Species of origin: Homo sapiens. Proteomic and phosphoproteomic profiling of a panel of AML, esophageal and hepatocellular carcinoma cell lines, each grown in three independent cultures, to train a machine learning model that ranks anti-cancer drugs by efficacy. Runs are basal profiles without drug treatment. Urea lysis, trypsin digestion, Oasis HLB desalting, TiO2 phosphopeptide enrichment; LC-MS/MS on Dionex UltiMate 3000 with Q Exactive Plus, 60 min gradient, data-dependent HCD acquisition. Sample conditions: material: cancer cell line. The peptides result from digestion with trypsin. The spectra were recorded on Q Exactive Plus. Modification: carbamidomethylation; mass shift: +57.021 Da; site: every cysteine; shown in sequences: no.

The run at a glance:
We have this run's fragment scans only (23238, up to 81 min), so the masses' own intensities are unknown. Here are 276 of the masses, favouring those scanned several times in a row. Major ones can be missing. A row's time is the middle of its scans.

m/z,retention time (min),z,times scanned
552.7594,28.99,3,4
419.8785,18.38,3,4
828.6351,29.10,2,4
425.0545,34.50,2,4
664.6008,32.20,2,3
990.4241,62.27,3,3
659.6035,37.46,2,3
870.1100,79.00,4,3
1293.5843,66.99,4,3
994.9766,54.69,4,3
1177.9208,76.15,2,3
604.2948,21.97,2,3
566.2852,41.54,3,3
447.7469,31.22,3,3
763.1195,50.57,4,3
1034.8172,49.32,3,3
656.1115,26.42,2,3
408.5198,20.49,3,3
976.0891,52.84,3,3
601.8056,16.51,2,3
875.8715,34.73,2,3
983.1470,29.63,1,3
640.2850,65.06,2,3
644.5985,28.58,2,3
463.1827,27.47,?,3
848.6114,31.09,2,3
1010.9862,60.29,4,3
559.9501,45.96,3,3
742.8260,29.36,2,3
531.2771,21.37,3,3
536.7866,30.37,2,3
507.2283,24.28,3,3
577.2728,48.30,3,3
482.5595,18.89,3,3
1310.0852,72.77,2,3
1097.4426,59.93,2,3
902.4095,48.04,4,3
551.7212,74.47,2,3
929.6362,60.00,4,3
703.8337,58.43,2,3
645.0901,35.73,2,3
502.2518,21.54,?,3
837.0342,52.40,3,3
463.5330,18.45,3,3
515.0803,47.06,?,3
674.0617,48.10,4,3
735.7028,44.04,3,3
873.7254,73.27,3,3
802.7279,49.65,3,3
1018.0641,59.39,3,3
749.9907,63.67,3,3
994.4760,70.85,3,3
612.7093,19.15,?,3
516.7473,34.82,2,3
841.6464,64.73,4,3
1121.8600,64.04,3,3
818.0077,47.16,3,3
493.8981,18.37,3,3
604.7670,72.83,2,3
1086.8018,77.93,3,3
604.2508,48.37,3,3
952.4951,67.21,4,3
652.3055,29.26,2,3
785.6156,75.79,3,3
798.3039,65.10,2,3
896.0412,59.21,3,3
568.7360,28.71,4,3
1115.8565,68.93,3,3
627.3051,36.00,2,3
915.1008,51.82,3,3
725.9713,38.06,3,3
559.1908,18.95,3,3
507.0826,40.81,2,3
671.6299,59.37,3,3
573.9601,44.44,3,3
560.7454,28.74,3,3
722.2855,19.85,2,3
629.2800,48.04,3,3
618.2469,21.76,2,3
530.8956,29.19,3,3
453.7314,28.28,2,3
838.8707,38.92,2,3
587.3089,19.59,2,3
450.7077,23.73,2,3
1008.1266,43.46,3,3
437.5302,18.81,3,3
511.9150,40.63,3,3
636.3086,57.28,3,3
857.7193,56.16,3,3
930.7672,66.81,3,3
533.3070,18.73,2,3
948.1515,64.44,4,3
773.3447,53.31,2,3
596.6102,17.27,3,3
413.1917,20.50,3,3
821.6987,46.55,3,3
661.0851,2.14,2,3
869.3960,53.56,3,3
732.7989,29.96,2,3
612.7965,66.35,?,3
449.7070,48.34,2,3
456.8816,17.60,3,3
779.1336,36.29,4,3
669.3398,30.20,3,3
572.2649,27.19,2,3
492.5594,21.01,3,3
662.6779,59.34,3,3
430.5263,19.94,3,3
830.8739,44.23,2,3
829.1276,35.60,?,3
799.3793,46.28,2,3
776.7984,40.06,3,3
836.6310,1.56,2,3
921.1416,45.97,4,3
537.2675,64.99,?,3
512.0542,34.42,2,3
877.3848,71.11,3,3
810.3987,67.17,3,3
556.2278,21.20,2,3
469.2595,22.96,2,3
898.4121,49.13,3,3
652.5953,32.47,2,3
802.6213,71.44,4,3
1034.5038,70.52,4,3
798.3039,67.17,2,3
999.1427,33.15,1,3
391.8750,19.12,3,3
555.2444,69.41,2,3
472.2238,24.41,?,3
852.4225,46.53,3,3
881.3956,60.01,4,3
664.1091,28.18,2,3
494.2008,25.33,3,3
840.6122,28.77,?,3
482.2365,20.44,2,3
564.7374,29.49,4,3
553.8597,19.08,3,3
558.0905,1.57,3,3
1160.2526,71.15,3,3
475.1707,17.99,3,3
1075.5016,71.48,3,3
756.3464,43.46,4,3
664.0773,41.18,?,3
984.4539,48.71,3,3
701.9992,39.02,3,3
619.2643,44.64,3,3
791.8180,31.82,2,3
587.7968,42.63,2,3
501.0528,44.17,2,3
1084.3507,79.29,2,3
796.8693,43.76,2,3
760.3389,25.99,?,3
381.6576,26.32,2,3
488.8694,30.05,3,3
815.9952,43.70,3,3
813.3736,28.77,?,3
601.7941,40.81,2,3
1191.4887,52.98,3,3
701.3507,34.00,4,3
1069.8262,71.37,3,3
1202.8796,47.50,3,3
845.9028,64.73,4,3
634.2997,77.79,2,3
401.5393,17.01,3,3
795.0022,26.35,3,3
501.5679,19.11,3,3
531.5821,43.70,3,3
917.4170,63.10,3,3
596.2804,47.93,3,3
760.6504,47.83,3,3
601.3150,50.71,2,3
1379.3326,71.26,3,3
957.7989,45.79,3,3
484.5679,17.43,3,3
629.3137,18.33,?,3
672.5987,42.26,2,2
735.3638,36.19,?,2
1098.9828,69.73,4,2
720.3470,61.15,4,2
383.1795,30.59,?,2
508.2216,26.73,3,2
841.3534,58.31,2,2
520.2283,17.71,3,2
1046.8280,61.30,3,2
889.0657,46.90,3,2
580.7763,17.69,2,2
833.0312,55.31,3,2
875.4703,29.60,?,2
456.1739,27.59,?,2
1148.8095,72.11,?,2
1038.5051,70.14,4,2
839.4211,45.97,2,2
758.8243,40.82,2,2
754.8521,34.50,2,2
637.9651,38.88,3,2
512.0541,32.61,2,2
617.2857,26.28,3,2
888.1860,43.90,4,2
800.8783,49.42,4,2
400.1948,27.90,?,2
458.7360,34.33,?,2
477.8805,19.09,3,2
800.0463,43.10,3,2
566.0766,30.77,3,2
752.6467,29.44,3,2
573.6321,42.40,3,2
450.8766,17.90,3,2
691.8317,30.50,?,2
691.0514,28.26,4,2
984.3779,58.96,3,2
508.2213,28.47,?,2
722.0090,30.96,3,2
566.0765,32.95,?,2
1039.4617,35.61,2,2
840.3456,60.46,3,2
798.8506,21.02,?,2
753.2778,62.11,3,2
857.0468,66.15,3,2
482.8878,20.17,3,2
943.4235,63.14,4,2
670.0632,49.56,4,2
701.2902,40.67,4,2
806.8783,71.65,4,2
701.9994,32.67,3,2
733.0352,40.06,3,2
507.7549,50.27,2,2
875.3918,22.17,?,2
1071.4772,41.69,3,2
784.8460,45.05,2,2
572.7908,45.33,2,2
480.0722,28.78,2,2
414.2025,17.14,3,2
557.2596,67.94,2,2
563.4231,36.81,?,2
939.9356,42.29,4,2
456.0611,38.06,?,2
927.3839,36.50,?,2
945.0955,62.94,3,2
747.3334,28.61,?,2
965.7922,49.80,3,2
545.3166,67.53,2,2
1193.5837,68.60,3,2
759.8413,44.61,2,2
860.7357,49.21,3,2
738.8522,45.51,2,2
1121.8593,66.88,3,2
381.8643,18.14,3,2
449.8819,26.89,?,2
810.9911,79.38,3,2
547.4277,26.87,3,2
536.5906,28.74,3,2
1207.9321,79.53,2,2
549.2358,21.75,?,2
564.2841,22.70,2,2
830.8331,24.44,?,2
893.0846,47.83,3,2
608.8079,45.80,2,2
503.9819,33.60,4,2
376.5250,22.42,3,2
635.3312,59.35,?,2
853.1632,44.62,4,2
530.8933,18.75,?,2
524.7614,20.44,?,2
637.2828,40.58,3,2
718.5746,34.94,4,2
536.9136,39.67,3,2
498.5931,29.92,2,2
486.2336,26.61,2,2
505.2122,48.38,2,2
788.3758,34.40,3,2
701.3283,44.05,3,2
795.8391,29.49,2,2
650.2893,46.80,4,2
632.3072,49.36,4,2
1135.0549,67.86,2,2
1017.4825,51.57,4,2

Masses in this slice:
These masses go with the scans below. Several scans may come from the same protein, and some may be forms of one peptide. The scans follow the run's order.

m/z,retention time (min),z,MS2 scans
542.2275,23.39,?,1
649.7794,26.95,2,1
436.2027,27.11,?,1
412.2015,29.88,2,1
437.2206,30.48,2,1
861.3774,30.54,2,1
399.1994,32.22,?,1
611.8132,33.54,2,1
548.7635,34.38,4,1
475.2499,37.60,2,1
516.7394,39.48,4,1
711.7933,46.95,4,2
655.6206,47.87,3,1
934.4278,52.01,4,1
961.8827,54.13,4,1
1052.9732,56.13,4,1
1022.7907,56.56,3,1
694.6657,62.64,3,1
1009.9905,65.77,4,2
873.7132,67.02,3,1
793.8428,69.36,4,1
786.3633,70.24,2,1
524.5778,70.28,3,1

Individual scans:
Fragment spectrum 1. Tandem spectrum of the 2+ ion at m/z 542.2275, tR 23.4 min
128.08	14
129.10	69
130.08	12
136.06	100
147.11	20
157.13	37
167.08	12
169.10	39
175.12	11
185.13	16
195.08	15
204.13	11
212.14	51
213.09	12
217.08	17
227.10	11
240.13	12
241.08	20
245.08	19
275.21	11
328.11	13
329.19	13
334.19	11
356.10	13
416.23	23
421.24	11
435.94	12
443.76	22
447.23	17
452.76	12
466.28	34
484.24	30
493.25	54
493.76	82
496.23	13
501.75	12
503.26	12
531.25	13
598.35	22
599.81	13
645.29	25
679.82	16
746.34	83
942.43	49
Fragment annotation:
  175.12 y1
  240.13 b3-H3PO4
  329.19 y3
  416.23 y4
  531.25 y5
  645.29 y6
  746.34 y7
Best candidate: AS(ph)VTNDSGPR
Confidence: 99%
Alternative assignments: n/a
Source protein: Elongator complex protein 4 (ELP4, Q96EB1)

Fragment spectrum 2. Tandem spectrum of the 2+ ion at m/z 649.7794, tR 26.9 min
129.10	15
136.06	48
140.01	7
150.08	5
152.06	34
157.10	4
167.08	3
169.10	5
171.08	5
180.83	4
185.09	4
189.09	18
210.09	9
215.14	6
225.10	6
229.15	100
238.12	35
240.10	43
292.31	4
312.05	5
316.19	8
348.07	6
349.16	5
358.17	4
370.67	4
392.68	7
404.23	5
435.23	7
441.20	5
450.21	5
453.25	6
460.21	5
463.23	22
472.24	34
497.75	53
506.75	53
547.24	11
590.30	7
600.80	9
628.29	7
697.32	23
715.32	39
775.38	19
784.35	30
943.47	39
Fragment annotation:
  157.10 int(SP-CO)
  167.08 int(SP-H2O)
  169.10 int(PA)
  171.08 b2-H2O
  185.09 int(SP)
  189.09 b2
  225.10 int(HS)
  229.15 y2
  316.19 y3
  435.23 y4-H2O
  453.25 y4
  460.21 int(GQHH)
  463.23 y9-H2O(2+)
  472.24 y9(2+)
  506.75 y10-H3PO4(2+)
  590.30 y5
  600.80 precursor-H3PO4(2+)
  628.29 int(PAGQHH)
  775.38 y7
  943.47 y9
Best candidate: STS(ph)PAGQHHSPI
Confidence: 99%
Alternative assignments: n/a
Source protein: Zinc finger CCCH domain-containing protein 13 (ZC3H13, Q5T200)

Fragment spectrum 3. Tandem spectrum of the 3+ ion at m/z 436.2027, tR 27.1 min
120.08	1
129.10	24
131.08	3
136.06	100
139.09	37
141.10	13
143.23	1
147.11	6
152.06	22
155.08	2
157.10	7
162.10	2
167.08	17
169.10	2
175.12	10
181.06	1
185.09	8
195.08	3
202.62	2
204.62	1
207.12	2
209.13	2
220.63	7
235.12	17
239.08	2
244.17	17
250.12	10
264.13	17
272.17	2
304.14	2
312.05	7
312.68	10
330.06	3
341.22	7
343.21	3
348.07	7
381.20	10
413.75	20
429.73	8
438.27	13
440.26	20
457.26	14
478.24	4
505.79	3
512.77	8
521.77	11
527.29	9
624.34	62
Fragment annotation:
  157.10 a2
  167.08 b2-H2O
  175.12 y1
  185.09 b2
  220.63 y4(2+)
  264.13 b3-H2O
  312.68 y6(2+)
  343.21 y3
  381.20 y7(2+)
  429.73 y8(2+)
  440.26 y4
  512.77 y10-H3PO4(2+)
  527.29 y5
  624.34 y6
Best candidate: SPPS(ph)PHPSPPAR
Confidence: 50%
Alternative assignments: S(ph)PPSPHPSPPAR (confidence 50%)
The fragments leave the site open.
Source protein: Centlein (CNTLN, Q9NXG0)

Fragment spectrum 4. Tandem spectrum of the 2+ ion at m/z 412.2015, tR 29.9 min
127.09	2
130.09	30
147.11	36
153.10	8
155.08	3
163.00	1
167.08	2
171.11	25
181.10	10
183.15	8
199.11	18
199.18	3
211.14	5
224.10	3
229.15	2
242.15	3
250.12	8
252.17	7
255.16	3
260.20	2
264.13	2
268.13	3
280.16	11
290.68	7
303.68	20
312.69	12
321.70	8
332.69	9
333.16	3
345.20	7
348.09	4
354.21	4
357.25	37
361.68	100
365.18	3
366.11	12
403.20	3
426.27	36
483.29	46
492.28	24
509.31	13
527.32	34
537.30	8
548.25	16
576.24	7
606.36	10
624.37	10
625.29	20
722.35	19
Fragment annotation:
  130.09 y1-NH3
  147.11 y1
  171.11 a2
  181.10 b2-H2O
  183.15 int(PL-CO)
  199.11 b2
  211.14 int(PL)
  260.20 y2
  312.69 y6-H3PO4(2+)
  348.09 int(PTS(ph)-H2O)
  357.25 y3
  361.68 y6(2+)
  366.11 int(PTS(ph))
  403.20 precursor-H2O(2+)
  426.27 y4-H3PO4
  527.32 y5-H3PO4
  576.24 int(PTS(ph)PL)
  624.37 y6-H3PO4
  625.29 y5
  722.35 y6
Best candidate: TPTS(ph)PLK
Confidence: 85%
Alternative assignments: TPT(ph)SPIK (confidence 10%)
Source protein: Protein phosphatase 1 regulatory subunit 12A (PPP1R12A, O14974) (or a close relative)

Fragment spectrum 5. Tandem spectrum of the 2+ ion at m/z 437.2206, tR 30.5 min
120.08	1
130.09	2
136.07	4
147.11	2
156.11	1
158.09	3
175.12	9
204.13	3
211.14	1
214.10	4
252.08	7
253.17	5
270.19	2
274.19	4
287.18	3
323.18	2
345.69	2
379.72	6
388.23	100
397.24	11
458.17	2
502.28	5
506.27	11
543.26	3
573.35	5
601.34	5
Fragment annotation: no ion series assigned
Best candidate: unassigned

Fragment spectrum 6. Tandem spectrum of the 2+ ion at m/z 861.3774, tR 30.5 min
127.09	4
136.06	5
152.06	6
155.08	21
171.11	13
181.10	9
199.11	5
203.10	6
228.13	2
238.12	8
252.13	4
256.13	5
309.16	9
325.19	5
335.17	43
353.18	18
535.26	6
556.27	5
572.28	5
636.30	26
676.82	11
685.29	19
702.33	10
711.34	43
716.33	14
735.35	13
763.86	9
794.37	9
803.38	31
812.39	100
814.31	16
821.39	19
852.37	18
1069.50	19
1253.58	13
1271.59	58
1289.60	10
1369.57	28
Fragment annotation:
  127.09 a2
  155.08 b2
  171.11 int(PT-CO)
  181.10 int(PT-H2O)
  199.11 int(PT)
  203.10 y2
  238.12 int(GPT-H2O)
  252.13 b3
  256.13 int(GPT)
  325.19 a4
  335.17 b4-H2O
  353.18 b4
  556.27 int(PSGTNV)
  572.28 y6-H3PO4
  636.30 y14-H3PO4(2+)
  676.82 b15(2+)
  685.29 y14(2+)
  711.34 b16-H3PO4(2+)
  716.33 y8-H3PO4
  735.35 y16-H3PO4(2+)
  763.86 y17-H3PO4(2+)
  812.39 precursor-H3PO4(2+)
  814.31 y8
  852.37 precursor-H2O(2+)
  1271.59 y14-H3PO4
  1369.57 y14
Best candidate: PGPTPSGTNVGSSGRS(ph)PS
Confidence: 85%
Alternative assignments: anything else (confidence 15%)
Source protein: Protein transport protein Sec61 subunit beta (SEC61B, P60468)

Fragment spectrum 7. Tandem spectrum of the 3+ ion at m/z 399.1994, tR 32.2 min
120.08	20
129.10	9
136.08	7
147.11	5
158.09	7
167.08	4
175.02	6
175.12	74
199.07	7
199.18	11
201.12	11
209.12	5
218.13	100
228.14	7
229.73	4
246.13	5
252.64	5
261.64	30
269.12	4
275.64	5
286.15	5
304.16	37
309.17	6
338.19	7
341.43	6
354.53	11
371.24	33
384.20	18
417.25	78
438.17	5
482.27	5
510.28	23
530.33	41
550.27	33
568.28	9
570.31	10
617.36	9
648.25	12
Fragment annotation:
  158.09 y1-NH3
  175.12 y1
  201.12 int(SL)
  209.12 y3(2+)
  228.14 b2
  286.15 y2-H2O
  304.16 y2
  384.20 b4-H3PO4
  417.25 y3
  530.33 y4
  568.28 b6-H3PO4
  617.36 y5
  648.25 b6-H2O
Best candidate: RAS(ph)SPSLIER
Confidence: 50%
Alternative assignments: RASS(ph)PSLIER (confidence 50%)
The fragments leave the site open.
Source protein: Uncharacterized protein C1orf226 (C1orf226, A1L170)

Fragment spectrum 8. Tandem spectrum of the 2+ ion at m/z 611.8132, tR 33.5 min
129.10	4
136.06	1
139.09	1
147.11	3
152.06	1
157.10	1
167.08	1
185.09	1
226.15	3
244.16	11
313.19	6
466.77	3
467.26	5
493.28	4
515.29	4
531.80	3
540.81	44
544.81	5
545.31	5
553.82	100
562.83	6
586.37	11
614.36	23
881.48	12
Fragment annotation:
  129.10 y1-H2O
  147.11 y1
  226.15 y2-H2O
  244.16 y2
  313.19 y3-H3PO4
  515.29 b5
  562.83 precursor-H3PO4(2+)
  586.37 a6
  614.36 b6
  881.48 b9-H3PO4
Best candidate: RSGLTVPTS(ph)PK
Confidence: 85%
Alternative assignments: RSGLTVPT(ph)SPK (confidence 5%)
The fragments leave the site open.
Source protein: Programmed cell death protein 4 (PDCD4, Q53EL6)

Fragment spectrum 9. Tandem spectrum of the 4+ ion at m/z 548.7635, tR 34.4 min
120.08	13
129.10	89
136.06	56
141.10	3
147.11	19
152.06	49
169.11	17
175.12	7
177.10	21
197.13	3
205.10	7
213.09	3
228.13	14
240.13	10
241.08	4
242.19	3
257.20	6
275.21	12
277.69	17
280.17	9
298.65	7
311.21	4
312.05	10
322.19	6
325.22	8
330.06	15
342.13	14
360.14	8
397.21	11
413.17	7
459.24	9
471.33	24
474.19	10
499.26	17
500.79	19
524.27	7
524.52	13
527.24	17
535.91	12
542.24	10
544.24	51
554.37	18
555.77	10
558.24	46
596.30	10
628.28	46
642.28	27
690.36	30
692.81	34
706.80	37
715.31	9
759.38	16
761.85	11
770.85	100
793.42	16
Fragment annotation:
  129.10 y1-H2O
  147.11 y1
  257.20 y2-H2O
  275.21 y2
  277.69 y5-H3PO4(2+)
  471.33 y4
  524.27 precursor-H3PO4(4+)
  524.52 precursor-H3PO4(4+)+i
  554.37 y5-H3PO4
  761.85 b16-H2O(2+)
  770.85 b16(2+)
Best candidate: S(ph)ETAPAAPAAPAPAEKT(ph)PVKK
Confidence: 45%
Alternative assignments: SET(ph)APAAPAAPAPAEKT(ph)PVKK (confidence 15%); anything else (confidence 40%)
The fragments leave the site open.
Source protein: Histone H1.4 (H1-4, P10412), if the peptide is right

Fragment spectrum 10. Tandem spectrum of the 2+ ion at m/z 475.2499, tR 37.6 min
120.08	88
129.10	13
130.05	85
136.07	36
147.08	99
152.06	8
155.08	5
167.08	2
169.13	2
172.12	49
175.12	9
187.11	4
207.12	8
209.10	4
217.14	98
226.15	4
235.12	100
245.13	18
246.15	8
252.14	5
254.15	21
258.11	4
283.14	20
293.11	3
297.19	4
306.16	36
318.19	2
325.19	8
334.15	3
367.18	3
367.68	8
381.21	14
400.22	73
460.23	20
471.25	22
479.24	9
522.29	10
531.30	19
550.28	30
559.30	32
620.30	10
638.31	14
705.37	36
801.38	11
Fragment annotation:
  130.05 y1-NH3
  147.08 y1
  155.08 int(PG)
  207.12 int(PH-CO)
  209.10 int(HA)
  217.14 a2
  235.12 int(PH)
  245.13 b2
  246.15 y2
  254.15 int(PGV)
  306.16 int(PHA)
  325.19 int(APGV)
  400.22 y4
  460.23 int(PHAPG)
  471.25 y5
  479.24 b4
  522.29 a5
  550.28 b5
  559.30 int(PHAPGV)
  705.37 y7
Best candidate: MLPHAPGVQ
Confidence: 98%
Alternative assignments: n/a
Source protein: Histone deacetylase 1 (HDAC1, Q13547) (or a close relative)

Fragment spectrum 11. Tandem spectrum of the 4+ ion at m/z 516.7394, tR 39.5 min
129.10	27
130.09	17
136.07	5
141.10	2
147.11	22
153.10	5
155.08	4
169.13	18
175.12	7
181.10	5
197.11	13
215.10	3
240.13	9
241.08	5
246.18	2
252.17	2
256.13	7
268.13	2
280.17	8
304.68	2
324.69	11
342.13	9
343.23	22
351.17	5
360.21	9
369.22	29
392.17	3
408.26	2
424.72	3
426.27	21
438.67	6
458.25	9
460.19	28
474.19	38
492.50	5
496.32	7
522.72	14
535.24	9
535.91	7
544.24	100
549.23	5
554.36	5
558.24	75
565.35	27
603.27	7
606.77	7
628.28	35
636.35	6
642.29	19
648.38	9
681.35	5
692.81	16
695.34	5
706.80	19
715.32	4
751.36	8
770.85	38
Fragment annotation:
  129.10 y1-H2O
  130.09 y1-NH3
  147.11 y1
  246.18 y2
  343.23 y3
  426.27 y4-H3PO4
  554.36 y5-H3PO4
  770.85 b16(2+)
Best candidate: S(ph)ETAPAAPAAPAPAEKT(ph)PVK
Confidence: 70%
Alternative assignments: SET(ph)APAAPAAPAPAEKT(ph)PVK (confidence 20%)
The fragments leave the site open.
Source protein: Histone H1.4 (H1-4, P10412)

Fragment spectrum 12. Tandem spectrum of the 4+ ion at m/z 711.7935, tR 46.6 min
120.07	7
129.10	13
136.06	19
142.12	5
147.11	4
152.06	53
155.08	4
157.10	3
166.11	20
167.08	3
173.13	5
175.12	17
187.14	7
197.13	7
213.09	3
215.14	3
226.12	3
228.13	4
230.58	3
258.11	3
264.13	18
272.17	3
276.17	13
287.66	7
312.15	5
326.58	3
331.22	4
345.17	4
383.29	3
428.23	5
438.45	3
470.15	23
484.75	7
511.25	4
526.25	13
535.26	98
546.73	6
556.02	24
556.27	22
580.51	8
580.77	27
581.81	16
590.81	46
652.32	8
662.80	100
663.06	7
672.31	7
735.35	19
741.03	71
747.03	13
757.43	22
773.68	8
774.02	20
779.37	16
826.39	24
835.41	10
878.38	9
Fragment annotation:
  166.11 y2(2+)
  175.12 y1
  187.14 a2
  197.13 b2-H2O
  215.14 b2
  287.66 y4(2+)
  312.15 b3-H2O
  331.22 y2
  345.17 y5(2+)
  526.25 y8-H2O(2+)
  535.26 y8(2+)
  672.31 y5-NH3
Best candidate: LTDPHRAPS(ph)DTGS(ph)LS(ph)PPWDQDRR
Confidence: 25%
Alternative assignments: LT(ph)DPHRAPS(ph)DTGSLS(ph)PPWDQDRR (confidence 15%); LT(ph)DPHRAPSDTGS(ph)LS(ph)PPWDQDRR (confidence 15%); LTDPHRAPS(ph)DT(ph)GSLS(ph)PPWDQDRR (confidence 10%); anything else (confidence 35%)
The fragments leave the site open.
Source protein: Melanoma inhibitory activity protein 2 (MIA2, Q96PC5), if the peptide is right

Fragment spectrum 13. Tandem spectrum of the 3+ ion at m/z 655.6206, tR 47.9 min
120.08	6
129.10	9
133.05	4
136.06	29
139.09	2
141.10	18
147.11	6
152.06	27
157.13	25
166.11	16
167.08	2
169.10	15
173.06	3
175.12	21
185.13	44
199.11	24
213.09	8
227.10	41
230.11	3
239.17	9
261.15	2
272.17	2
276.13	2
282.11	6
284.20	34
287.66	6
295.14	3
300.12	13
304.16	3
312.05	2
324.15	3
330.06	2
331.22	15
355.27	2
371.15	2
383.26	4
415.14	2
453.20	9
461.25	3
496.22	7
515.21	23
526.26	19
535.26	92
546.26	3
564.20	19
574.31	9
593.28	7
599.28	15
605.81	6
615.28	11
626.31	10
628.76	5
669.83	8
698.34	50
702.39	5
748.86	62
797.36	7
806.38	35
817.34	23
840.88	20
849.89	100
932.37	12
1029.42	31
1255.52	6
Fragment annotation:
  141.10 a2
  166.11 y2(2+)
  169.10 b2
  175.12 y1
  282.11 int(PSD-H2O)
  287.66 y4(2+)
  300.12 int(PSD)
  331.22 y2
  371.15 b4
  496.22 int(PPWD)
  526.26 y8-H2O(2+)
  535.26 y8(2+)
  574.31 y4
  626.31 y10-H3PO4(2+)
  669.83 y11-H3PO4(2+)
  698.34 y12-H3PO4(2+)
  748.86 y13-H3PO4(2+)
  806.38 y14-H3PO4(2+)
  849.89 y15-H3PO4(2+)
Best candidate: APSDTGSLS(ph)PPWDQDRR
Confidence: 98%
Alternative assignments: n/a
Source protein: Melanoma inhibitory activity protein 2 (MIA2, Q96PC5)

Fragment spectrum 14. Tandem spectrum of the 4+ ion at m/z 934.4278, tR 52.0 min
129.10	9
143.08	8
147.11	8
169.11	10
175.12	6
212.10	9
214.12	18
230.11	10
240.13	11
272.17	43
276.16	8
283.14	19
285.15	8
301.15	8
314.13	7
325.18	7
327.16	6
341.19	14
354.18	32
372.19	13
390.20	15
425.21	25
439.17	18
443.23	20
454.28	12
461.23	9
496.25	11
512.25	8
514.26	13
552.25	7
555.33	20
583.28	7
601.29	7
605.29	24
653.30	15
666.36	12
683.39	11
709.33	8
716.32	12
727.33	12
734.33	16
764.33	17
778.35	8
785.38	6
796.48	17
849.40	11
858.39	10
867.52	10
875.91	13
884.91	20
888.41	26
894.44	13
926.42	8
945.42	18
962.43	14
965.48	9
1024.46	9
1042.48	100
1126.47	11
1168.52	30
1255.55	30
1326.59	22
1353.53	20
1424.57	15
Fragment annotation:
  175.12 y1
  240.13 b2-H2O
  272.17 y2
  283.14 int(TQA-H2O)
  301.15 int(TQA)
  314.13 int(EPS)
  325.18 int(PVQ)
  341.19 y3-H3PO4
  439.17 y3
  454.28 y4-H3PO4
  552.25 y4
  555.33 y5-H3PO4
  653.30 y5
  716.32 b6-H2O
  734.33 b6
  764.33 y6-NH3
  849.40 b15-H2O(2+)
  858.39 b15(2+)
  888.41 y16-H2O(2+)
  894.44 y7
  962.43 b8
  965.48 y8
Best candidate: EKEPSYPMPVQETQAPESPGENSEQALQTLS(ph)PR
Confidence: 90%
Alternative assignments: n/a
Source protein: Mitochondrial antiviral-signaling protein (MAVS, Q7Z434)

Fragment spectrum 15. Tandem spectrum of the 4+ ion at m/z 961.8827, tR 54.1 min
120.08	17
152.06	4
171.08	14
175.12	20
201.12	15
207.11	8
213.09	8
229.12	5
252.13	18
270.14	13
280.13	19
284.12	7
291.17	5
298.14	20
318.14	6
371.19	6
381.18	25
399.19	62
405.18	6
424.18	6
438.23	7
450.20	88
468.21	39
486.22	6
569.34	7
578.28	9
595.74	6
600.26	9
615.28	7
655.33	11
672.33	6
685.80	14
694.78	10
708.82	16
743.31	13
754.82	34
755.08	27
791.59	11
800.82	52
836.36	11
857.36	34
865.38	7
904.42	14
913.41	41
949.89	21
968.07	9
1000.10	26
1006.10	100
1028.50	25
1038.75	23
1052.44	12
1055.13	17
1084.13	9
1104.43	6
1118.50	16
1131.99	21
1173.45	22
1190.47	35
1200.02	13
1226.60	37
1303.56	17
Fragment annotation:
  120.08 imm. F
  171.08 a2
  175.12 y1
  270.14 a3
  280.13 b3-H2O
  284.12 int(PDA)
  298.14 b3
  371.19 a4
  381.18 b4-H2O
  399.19 b4
  405.18 int(ADAF)
  468.21 b5-H2O
  486.22 b5
  578.28 y4
  615.28 b6-H2O
  836.36 y6
  1052.44 y8
Best candidate: (pyro)-QSVTSFPDADAFHHQVHDDDLLS(ph)S(ph)SEEECKDR
Confidence: 40%
Alternative assignments: anything else (confidence 60%)
Source protein: Emerin (EMD, P50402), if the peptide is right

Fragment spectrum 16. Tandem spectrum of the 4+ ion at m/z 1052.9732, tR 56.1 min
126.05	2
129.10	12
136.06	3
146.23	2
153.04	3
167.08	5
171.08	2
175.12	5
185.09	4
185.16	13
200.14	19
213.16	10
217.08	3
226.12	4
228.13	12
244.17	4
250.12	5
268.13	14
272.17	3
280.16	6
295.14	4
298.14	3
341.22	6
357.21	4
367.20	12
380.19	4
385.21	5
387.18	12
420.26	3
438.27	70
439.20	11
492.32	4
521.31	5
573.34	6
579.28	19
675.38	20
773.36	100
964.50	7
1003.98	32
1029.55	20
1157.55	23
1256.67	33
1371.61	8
Fragment annotation:
  129.10 y1-H2O
  167.08 int(PS-H2O)
  185.09 int(PS)
  185.16 a2
  213.16 b2
  217.08 int(SE)
  226.12 int(PQ)
  244.17 y2
  298.14 int(AEP)
  341.22 y3
  380.19 int(PGPQ)
  385.21 int(PSIS)
  387.18 y7(2+)
  420.26 y4-H2O
  438.27 y4
  492.32 b5-H2O
  521.31 y5-H3PO4
  579.28 y11(2+)
  675.38 y7-H3PO4
  773.36 y7
  1157.55 y11
Best candidate: VLPSISLS(ph)PGPQPPKS(ph)PGPHSEEEDEAEPSTVPGT(ph)PPPK
Confidence: 20%
Alternative assignments: VLPS(ph)ISLS(ph)PGPQPPKSPGPHSEEEDEAEPSTVPGT(ph)PPPK (confidence 10%); VLPS(ph)ISLSPGPQPPKS(ph)PGPHSEEEDEAEPSTVPGT(ph)PPPK (confidence 10%); anything else (confidence 60%)
The fragments leave the site open.
Source protein: Cell cycle checkpoint control protein RAD9A (RAD9A, Q99638), if the peptide is right

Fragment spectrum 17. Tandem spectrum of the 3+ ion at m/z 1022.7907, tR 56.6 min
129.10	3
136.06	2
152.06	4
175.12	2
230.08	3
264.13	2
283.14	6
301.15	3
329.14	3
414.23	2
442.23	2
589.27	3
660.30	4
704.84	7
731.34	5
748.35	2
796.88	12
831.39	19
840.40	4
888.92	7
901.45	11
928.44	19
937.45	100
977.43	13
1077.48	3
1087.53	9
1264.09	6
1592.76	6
Fragment annotation:
  175.12 y1
  230.08 b3
  301.15 a4
  329.14 b4
  414.23 a5
  442.23 b5
  589.27 y7
  660.30 y8
  704.84 y15(2+)
  731.34 y9
  748.35 y16(2+)
  796.88 y17(2+)
  831.39 y18-H2O(2+)
  840.40 y18(2+)
  888.92 y19(2+)
  901.45 y11
  928.44 y20-H2O(2+)
  937.45 y20(2+)
  1087.53 y12
  1264.09 y27-H3PO4(2+)
  1592.76 y17
Best candidate: GDGVLDS(ph)PDSGLPPSPSPSHWGLAAGGGGGER
Confidence: 50%
Alternative assignments: GDGVLDSPDSGLPPS(ph)PSPSHWGLAAGGGGGER (confidence 30%); GDGVLDSPDS(ph)GLPPSPSPSHWGLAAGGGGGER (confidence 10%)
The fragments leave the site open.
Source protein: Refilin-B (RFLNB, Q8N5W9)

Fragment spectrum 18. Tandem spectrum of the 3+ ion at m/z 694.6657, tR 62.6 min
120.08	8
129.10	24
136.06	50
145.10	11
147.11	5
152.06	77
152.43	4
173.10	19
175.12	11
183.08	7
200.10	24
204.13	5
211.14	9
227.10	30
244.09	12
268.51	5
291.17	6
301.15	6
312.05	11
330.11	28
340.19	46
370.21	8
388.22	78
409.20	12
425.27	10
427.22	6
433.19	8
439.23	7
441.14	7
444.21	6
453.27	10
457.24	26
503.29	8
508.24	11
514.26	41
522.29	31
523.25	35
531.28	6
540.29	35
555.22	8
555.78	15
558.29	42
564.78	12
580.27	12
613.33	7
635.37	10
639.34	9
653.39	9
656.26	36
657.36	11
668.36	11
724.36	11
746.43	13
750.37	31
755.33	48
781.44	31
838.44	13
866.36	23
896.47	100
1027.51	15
Fragment annotation:
  129.10 y1-H2O
  147.11 y1
  200.10 int(AQ)
  204.13 y2
  211.14 b2
  227.10 int(PE)
  244.09 int(QD)
  291.17 y3
  301.15 int(TAQ)
  340.19 b3
  370.21 y4-H2O
  388.22 y4
  425.27 a4
  433.19 y8-H2O(2+)
  444.21 int(SIQD)
  453.27 b4
  457.24 y5-H3PO4
  522.29 b5-H2O
  555.22 y5
  558.29 y6-H3PO4
  635.37 b6-H2O
  653.39 b6
  656.26 y6
  657.36 y7-H3PO4
  668.36 int(PEISIQ)
  755.33 y7
  781.44 b7
  866.36 y8-NH3
  896.47 b8
  1027.51 b9
Best candidate: IPEISIQDMTAQVTS(ph)PSGK
Confidence: 98%
Alternative assignments: n/a
Source protein: Filamin-A (FLNA, P21333)

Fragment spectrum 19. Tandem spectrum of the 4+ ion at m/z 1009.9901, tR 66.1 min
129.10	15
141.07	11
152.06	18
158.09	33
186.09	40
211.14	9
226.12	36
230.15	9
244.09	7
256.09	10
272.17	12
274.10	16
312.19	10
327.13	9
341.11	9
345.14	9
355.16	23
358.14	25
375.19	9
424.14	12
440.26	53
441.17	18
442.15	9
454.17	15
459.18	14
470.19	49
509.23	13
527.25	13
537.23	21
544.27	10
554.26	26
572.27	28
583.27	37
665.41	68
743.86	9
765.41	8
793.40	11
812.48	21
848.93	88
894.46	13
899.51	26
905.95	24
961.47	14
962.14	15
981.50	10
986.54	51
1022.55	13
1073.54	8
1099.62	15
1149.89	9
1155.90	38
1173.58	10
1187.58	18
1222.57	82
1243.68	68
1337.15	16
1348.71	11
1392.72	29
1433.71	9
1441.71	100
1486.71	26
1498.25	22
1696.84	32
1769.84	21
Fragment annotation:
  158.09 a2
  186.09 b2
  211.14 int(LP)
  226.12 int(PQ)
  230.15 int(TK)
  244.09 int(EN)
  256.09 int(GDT-H2O)
  272.17 y2
  274.10 int(GDT)
  341.11 b4-NH3
  345.14 int(AGDT)
  355.16 int(PQE)
  358.14 b4
  375.19 int(SLSS)
  440.26 y4
  441.17 b5-H2O
  442.15 b5-NH3
  454.17 int(PLY(ph))
  459.18 b5
  470.19 int(PQED)
  544.27 a6
  554.26 b6-H2O
  572.27 b6
  583.27 int(PQEDL)
  665.41 y6
  743.86 y13(2+)
  812.48 y7
  848.93 y15(2+)
  899.51 y8
  905.95 y16(2+)
  986.54 y9
  1099.62 y10
  1155.90 y30(3+)
  1222.57 y21(2+)
  1243.68 y12
  1337.15 y23(2+)
  1433.71 y25-NH3(2+)
  1486.71 y13
  1696.84 y15
Best candidate: NAGDTLPQEDLPLTKPEMFENPLY(ph)GSLSSFPKPAPR
Confidence: 90%
Alternative assignments: n/a
Source protein: Phosphatidylinositol 3,4,5-trisphosphate 5-phosphatase 1 (INPP5D, Q92835)

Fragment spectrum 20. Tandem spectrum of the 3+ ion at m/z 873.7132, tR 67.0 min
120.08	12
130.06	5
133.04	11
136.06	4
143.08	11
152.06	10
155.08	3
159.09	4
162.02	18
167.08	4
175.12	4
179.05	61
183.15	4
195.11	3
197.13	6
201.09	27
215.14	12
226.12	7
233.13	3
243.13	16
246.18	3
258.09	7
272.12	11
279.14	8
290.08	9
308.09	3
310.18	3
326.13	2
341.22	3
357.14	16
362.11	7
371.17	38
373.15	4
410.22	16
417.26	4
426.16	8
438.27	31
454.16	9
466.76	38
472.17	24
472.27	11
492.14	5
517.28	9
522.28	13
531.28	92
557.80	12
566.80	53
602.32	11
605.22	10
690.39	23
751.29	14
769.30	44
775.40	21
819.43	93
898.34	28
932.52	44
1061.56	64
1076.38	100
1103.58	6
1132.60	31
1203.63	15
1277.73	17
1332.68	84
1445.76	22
Fragment annotation:
  120.08 imm. F
  133.04 imm. C(cam)
  143.08 int(AA)
  155.08 int(PG)
  179.05 y1
  201.09 int(EA)
  215.14 int(EL-CO)
  243.13 int(EL)
  272.12 int(EAA)
  290.08 y2-H2O
  308.09 y2
  357.14 int(PGSD)
  410.22 b7(2+)
  417.26 b3
  466.76 b8(2+)
  472.17 int(PGSDD)
  492.14 y4-H3PO4
  522.28 b9-H2O(2+)
  531.28 b9(2+)
  557.80 b10-H2O(2+)
  566.80 b10(2+)
  602.32 b11(2+)
  605.22 y5-H3PO4
  690.39 b6
  819.43 b7
  932.52 b8
  1061.56 b9
  1076.38 y10-H3PO4
  1132.60 b10
  1203.63 b11
  1332.68 b12
  1445.76 b13
Best candidate: RFLSSVELEAAELPGSDDLS(ph)DEC
Confidence: 80%
Alternative assignments: RFLSSVELEAAELPGS(ph)DDLSDEC (confidence 20%)
The fragments leave the site open.
Source protein: Refilin-B (RFLNB, Q8N5W9)

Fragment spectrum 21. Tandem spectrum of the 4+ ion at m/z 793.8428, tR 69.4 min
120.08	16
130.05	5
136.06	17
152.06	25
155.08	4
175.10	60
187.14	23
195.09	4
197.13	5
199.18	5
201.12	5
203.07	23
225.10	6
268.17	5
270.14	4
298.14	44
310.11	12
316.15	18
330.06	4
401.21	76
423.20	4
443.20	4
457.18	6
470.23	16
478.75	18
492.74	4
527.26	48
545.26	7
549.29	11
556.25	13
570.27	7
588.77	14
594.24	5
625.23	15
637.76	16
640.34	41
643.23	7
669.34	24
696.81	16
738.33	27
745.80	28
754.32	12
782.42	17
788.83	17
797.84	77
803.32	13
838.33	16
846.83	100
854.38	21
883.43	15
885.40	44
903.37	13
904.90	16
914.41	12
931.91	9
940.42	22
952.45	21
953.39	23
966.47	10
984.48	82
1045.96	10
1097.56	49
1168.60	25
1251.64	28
Fragment annotation:
  120.08 imm. F
  195.09 int(GH)
  201.12 int(SL)
  203.07 b2
  225.10 int(SH)
  298.14 b3-H2O
  310.11 int(DGH)
  316.15 b3
  401.21 y3
  457.18 int(DGHF)
  470.23 y4-H3PO4
  492.74 b9(2+)
  527.26 y5-H3PO4
  549.29 b10(2+)
  594.24 y10-H3PO4(2+)
  625.23 y5
  637.76 y11-H3PO4(2+)
  640.34 y6-H3PO4
  643.23 y10(2+)
  738.33 b7
  745.80 y13-H3PO4(2+)
  803.32 y14-H3PO4(2+)
  846.83 y15-H3PO4(2+)
  883.43 y8-H3PO4
  885.40 b8
  903.37 y16-H3PO4(2+)
  966.47 b9-H2O
  984.48 b9
  1045.96 y19-H3PO4(2+)
  1097.56 b10
  1168.60 b11
  1251.64 b12-H2O
Best candidate: DSLLDGHFVLATLSDTDSHS(ph)QDLGS(ph)PER
Confidence: 95%
Alternative assignments: n/a
Source protein: Cell cycle checkpoint control protein RAD9A (RAD9A, Q99638)

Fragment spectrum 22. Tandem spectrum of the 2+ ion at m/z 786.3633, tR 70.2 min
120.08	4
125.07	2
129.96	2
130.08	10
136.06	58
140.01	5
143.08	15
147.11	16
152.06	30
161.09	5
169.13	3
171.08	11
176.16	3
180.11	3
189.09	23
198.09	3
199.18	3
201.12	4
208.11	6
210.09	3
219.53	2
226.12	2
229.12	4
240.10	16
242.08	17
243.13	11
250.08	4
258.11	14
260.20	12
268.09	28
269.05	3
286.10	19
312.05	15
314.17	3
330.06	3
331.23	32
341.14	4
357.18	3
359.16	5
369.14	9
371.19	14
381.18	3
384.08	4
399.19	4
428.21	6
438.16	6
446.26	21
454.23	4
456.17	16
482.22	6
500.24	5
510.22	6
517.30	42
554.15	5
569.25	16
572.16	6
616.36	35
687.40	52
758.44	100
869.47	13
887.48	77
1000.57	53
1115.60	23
Fragment annotation:
  130.08 y1-NH3
  143.08 int(AA)
  147.11 y1
  161.09 a2
  171.08 b2-H2O
  189.09 b2
  201.12 int(DL-CO)
  229.12 int(DL)
  243.13 int(LE)
  258.11 b3-H3PO4
  260.20 y2
  269.05 int(TS(ph))
  314.17 int(LEA)
  331.23 y3
  357.18 int(AVAD)
  359.16 b4-H3PO4
  371.19 int(EAAV)
  384.08 int(S(ph)TD)
  446.26 y4
  517.30 y5
  554.15 b5-H2O
  572.16 b5
  616.36 y6
  687.40 y7
  758.44 y8
  869.47 y9-H2O
  887.48 y9
  1000.57 y10
  1115.60 y11
Best candidate: STS(ph)TDLEAAVADALK
Confidence: 60%
Alternative assignments: ST(ph)STDLEAAVADALK (confidence 30%); S(ph)TSTDLEAAVADALK (confidence 10%)
The fragments leave the site open.
Source protein: CLIP-associating protein 1 (CLASP1, Q7Z460)

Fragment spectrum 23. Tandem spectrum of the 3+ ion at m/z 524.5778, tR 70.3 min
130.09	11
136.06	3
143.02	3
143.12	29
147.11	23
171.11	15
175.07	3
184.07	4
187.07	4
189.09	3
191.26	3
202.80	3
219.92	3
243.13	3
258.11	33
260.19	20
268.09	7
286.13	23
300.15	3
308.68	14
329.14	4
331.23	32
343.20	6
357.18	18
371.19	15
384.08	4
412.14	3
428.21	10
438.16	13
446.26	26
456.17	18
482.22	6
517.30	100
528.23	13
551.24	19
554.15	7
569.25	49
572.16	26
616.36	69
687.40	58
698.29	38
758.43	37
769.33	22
Fragment annotation:
  130.09 y1-NH3
  143.12 int(AV-CO)
  147.11 y1
  171.11 int(AV)
  187.07 int(AD)
  189.09 b2
  243.13 int(LE)
  258.11 b3-H3PO4
  260.19 y2
  300.15 int(DAL)
  308.68 y6(2+)
  331.23 y3
  357.18 int(AVAD)
  371.19 int(EAAV)
  384.08 int(S(ph)TD)
  446.26 y4
  517.30 y5
  554.15 b5-H2O
  572.16 b5
  616.36 y6
  687.40 y7
  758.43 y8
Best candidate: STS(ph)TDLEAAVADALK
Confidence: 80%
Alternative assignments: S(ph)TSTDLEAAVADALK (confidence 5%); ST(ph)STDLEAAVADALK (confidence 5%)
The fragments leave the site open.
Source protein: CLIP-associating protein 1 (CLASP1, Q7Z460)

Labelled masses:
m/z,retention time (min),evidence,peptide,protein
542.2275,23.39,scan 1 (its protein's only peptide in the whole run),AS(ph)VTNDSGPR,ELP4 (rests on one peptide)
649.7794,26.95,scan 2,STS(ph)PAGQHHSPI,ZC3H13
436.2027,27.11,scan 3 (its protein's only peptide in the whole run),SPPS(ph)PHPSPPAR (site uncertain),CNTLN (rests on one peptide)
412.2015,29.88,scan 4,TPTS(ph)PLK (site uncertain),PPP1R12A (or a close relative)
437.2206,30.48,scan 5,no label,-
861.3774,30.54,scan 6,PGPTPSGTNVGSSGRS(ph)PS,SEC61B
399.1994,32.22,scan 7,RAS(ph)SPSLIER (site uncertain),C1orf226
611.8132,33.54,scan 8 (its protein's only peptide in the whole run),RSGLTVPTS(ph)PK (site uncertain),PDCD4 (rests on one peptide)
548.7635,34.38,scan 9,S(ph)ETAPAAPAAPAPAEKT(ph)PVKK (only a guess),"H1-4, if the peptide is right"
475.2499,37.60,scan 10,MLPHAPGVQ,HDAC1 (or a close relative)
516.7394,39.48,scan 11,S(ph)ETAPAAPAAPAPAEKT(ph)PVK (site uncertain),H1-4
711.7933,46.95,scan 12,LTDPHRAPS(ph)DTGS(ph)LS(ph)PPWDQDRR (only a guess),"MIA2, if the peptide is right"
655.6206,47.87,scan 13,APSDTGSLS(ph)PPWDQDRR,MIA2
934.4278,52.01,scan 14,EKEPSYPMPVQETQAPESPGENSEQALQTLS(ph)PR,MAVS
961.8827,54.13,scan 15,(pyro)-QSVTSFPDADAFHHQVHDDDLLS(ph)S(ph)SEEECKDR (only a guess),"EMD, if the peptide is right"
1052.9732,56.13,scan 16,VLPSISLS(ph)PGPQPPKS(ph)PGPHSEEEDEAEPSTVPGT(ph)PPPK (only a guess),"RAD9A, if the peptide is right"
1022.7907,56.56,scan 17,GDGVLDS(ph)PDSGLPPSPSPSHWGLAAGGGGGER (site uncertain),RFLNB
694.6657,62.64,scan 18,IPEISIQDMTAQVTS(ph)PSGK,FLNA
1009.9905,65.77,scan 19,NAGDTLPQEDLPLTKPEMFENPLY(ph)GSLSSFPKPAPR,INPP5D
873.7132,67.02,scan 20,RFLSSVELEAAELPGSDDLS(ph)DEC (site uncertain),RFLNB
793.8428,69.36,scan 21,DSLLDGHFVLATLSDTDSHS(ph)QDLGS(ph)PER,RAD9A
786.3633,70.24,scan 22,STS(ph)TDLEAAVADALK (site uncertain),CLASP1
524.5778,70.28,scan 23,STS(ph)TDLEAAVADALK (site uncertain),CLASP1

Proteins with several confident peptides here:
- Scans 17 and 20: 2 peptides of Refilin-B (RFLNB, Q8N5W9). These scans cover residues 20-51 and 192-214 of its 214 residues.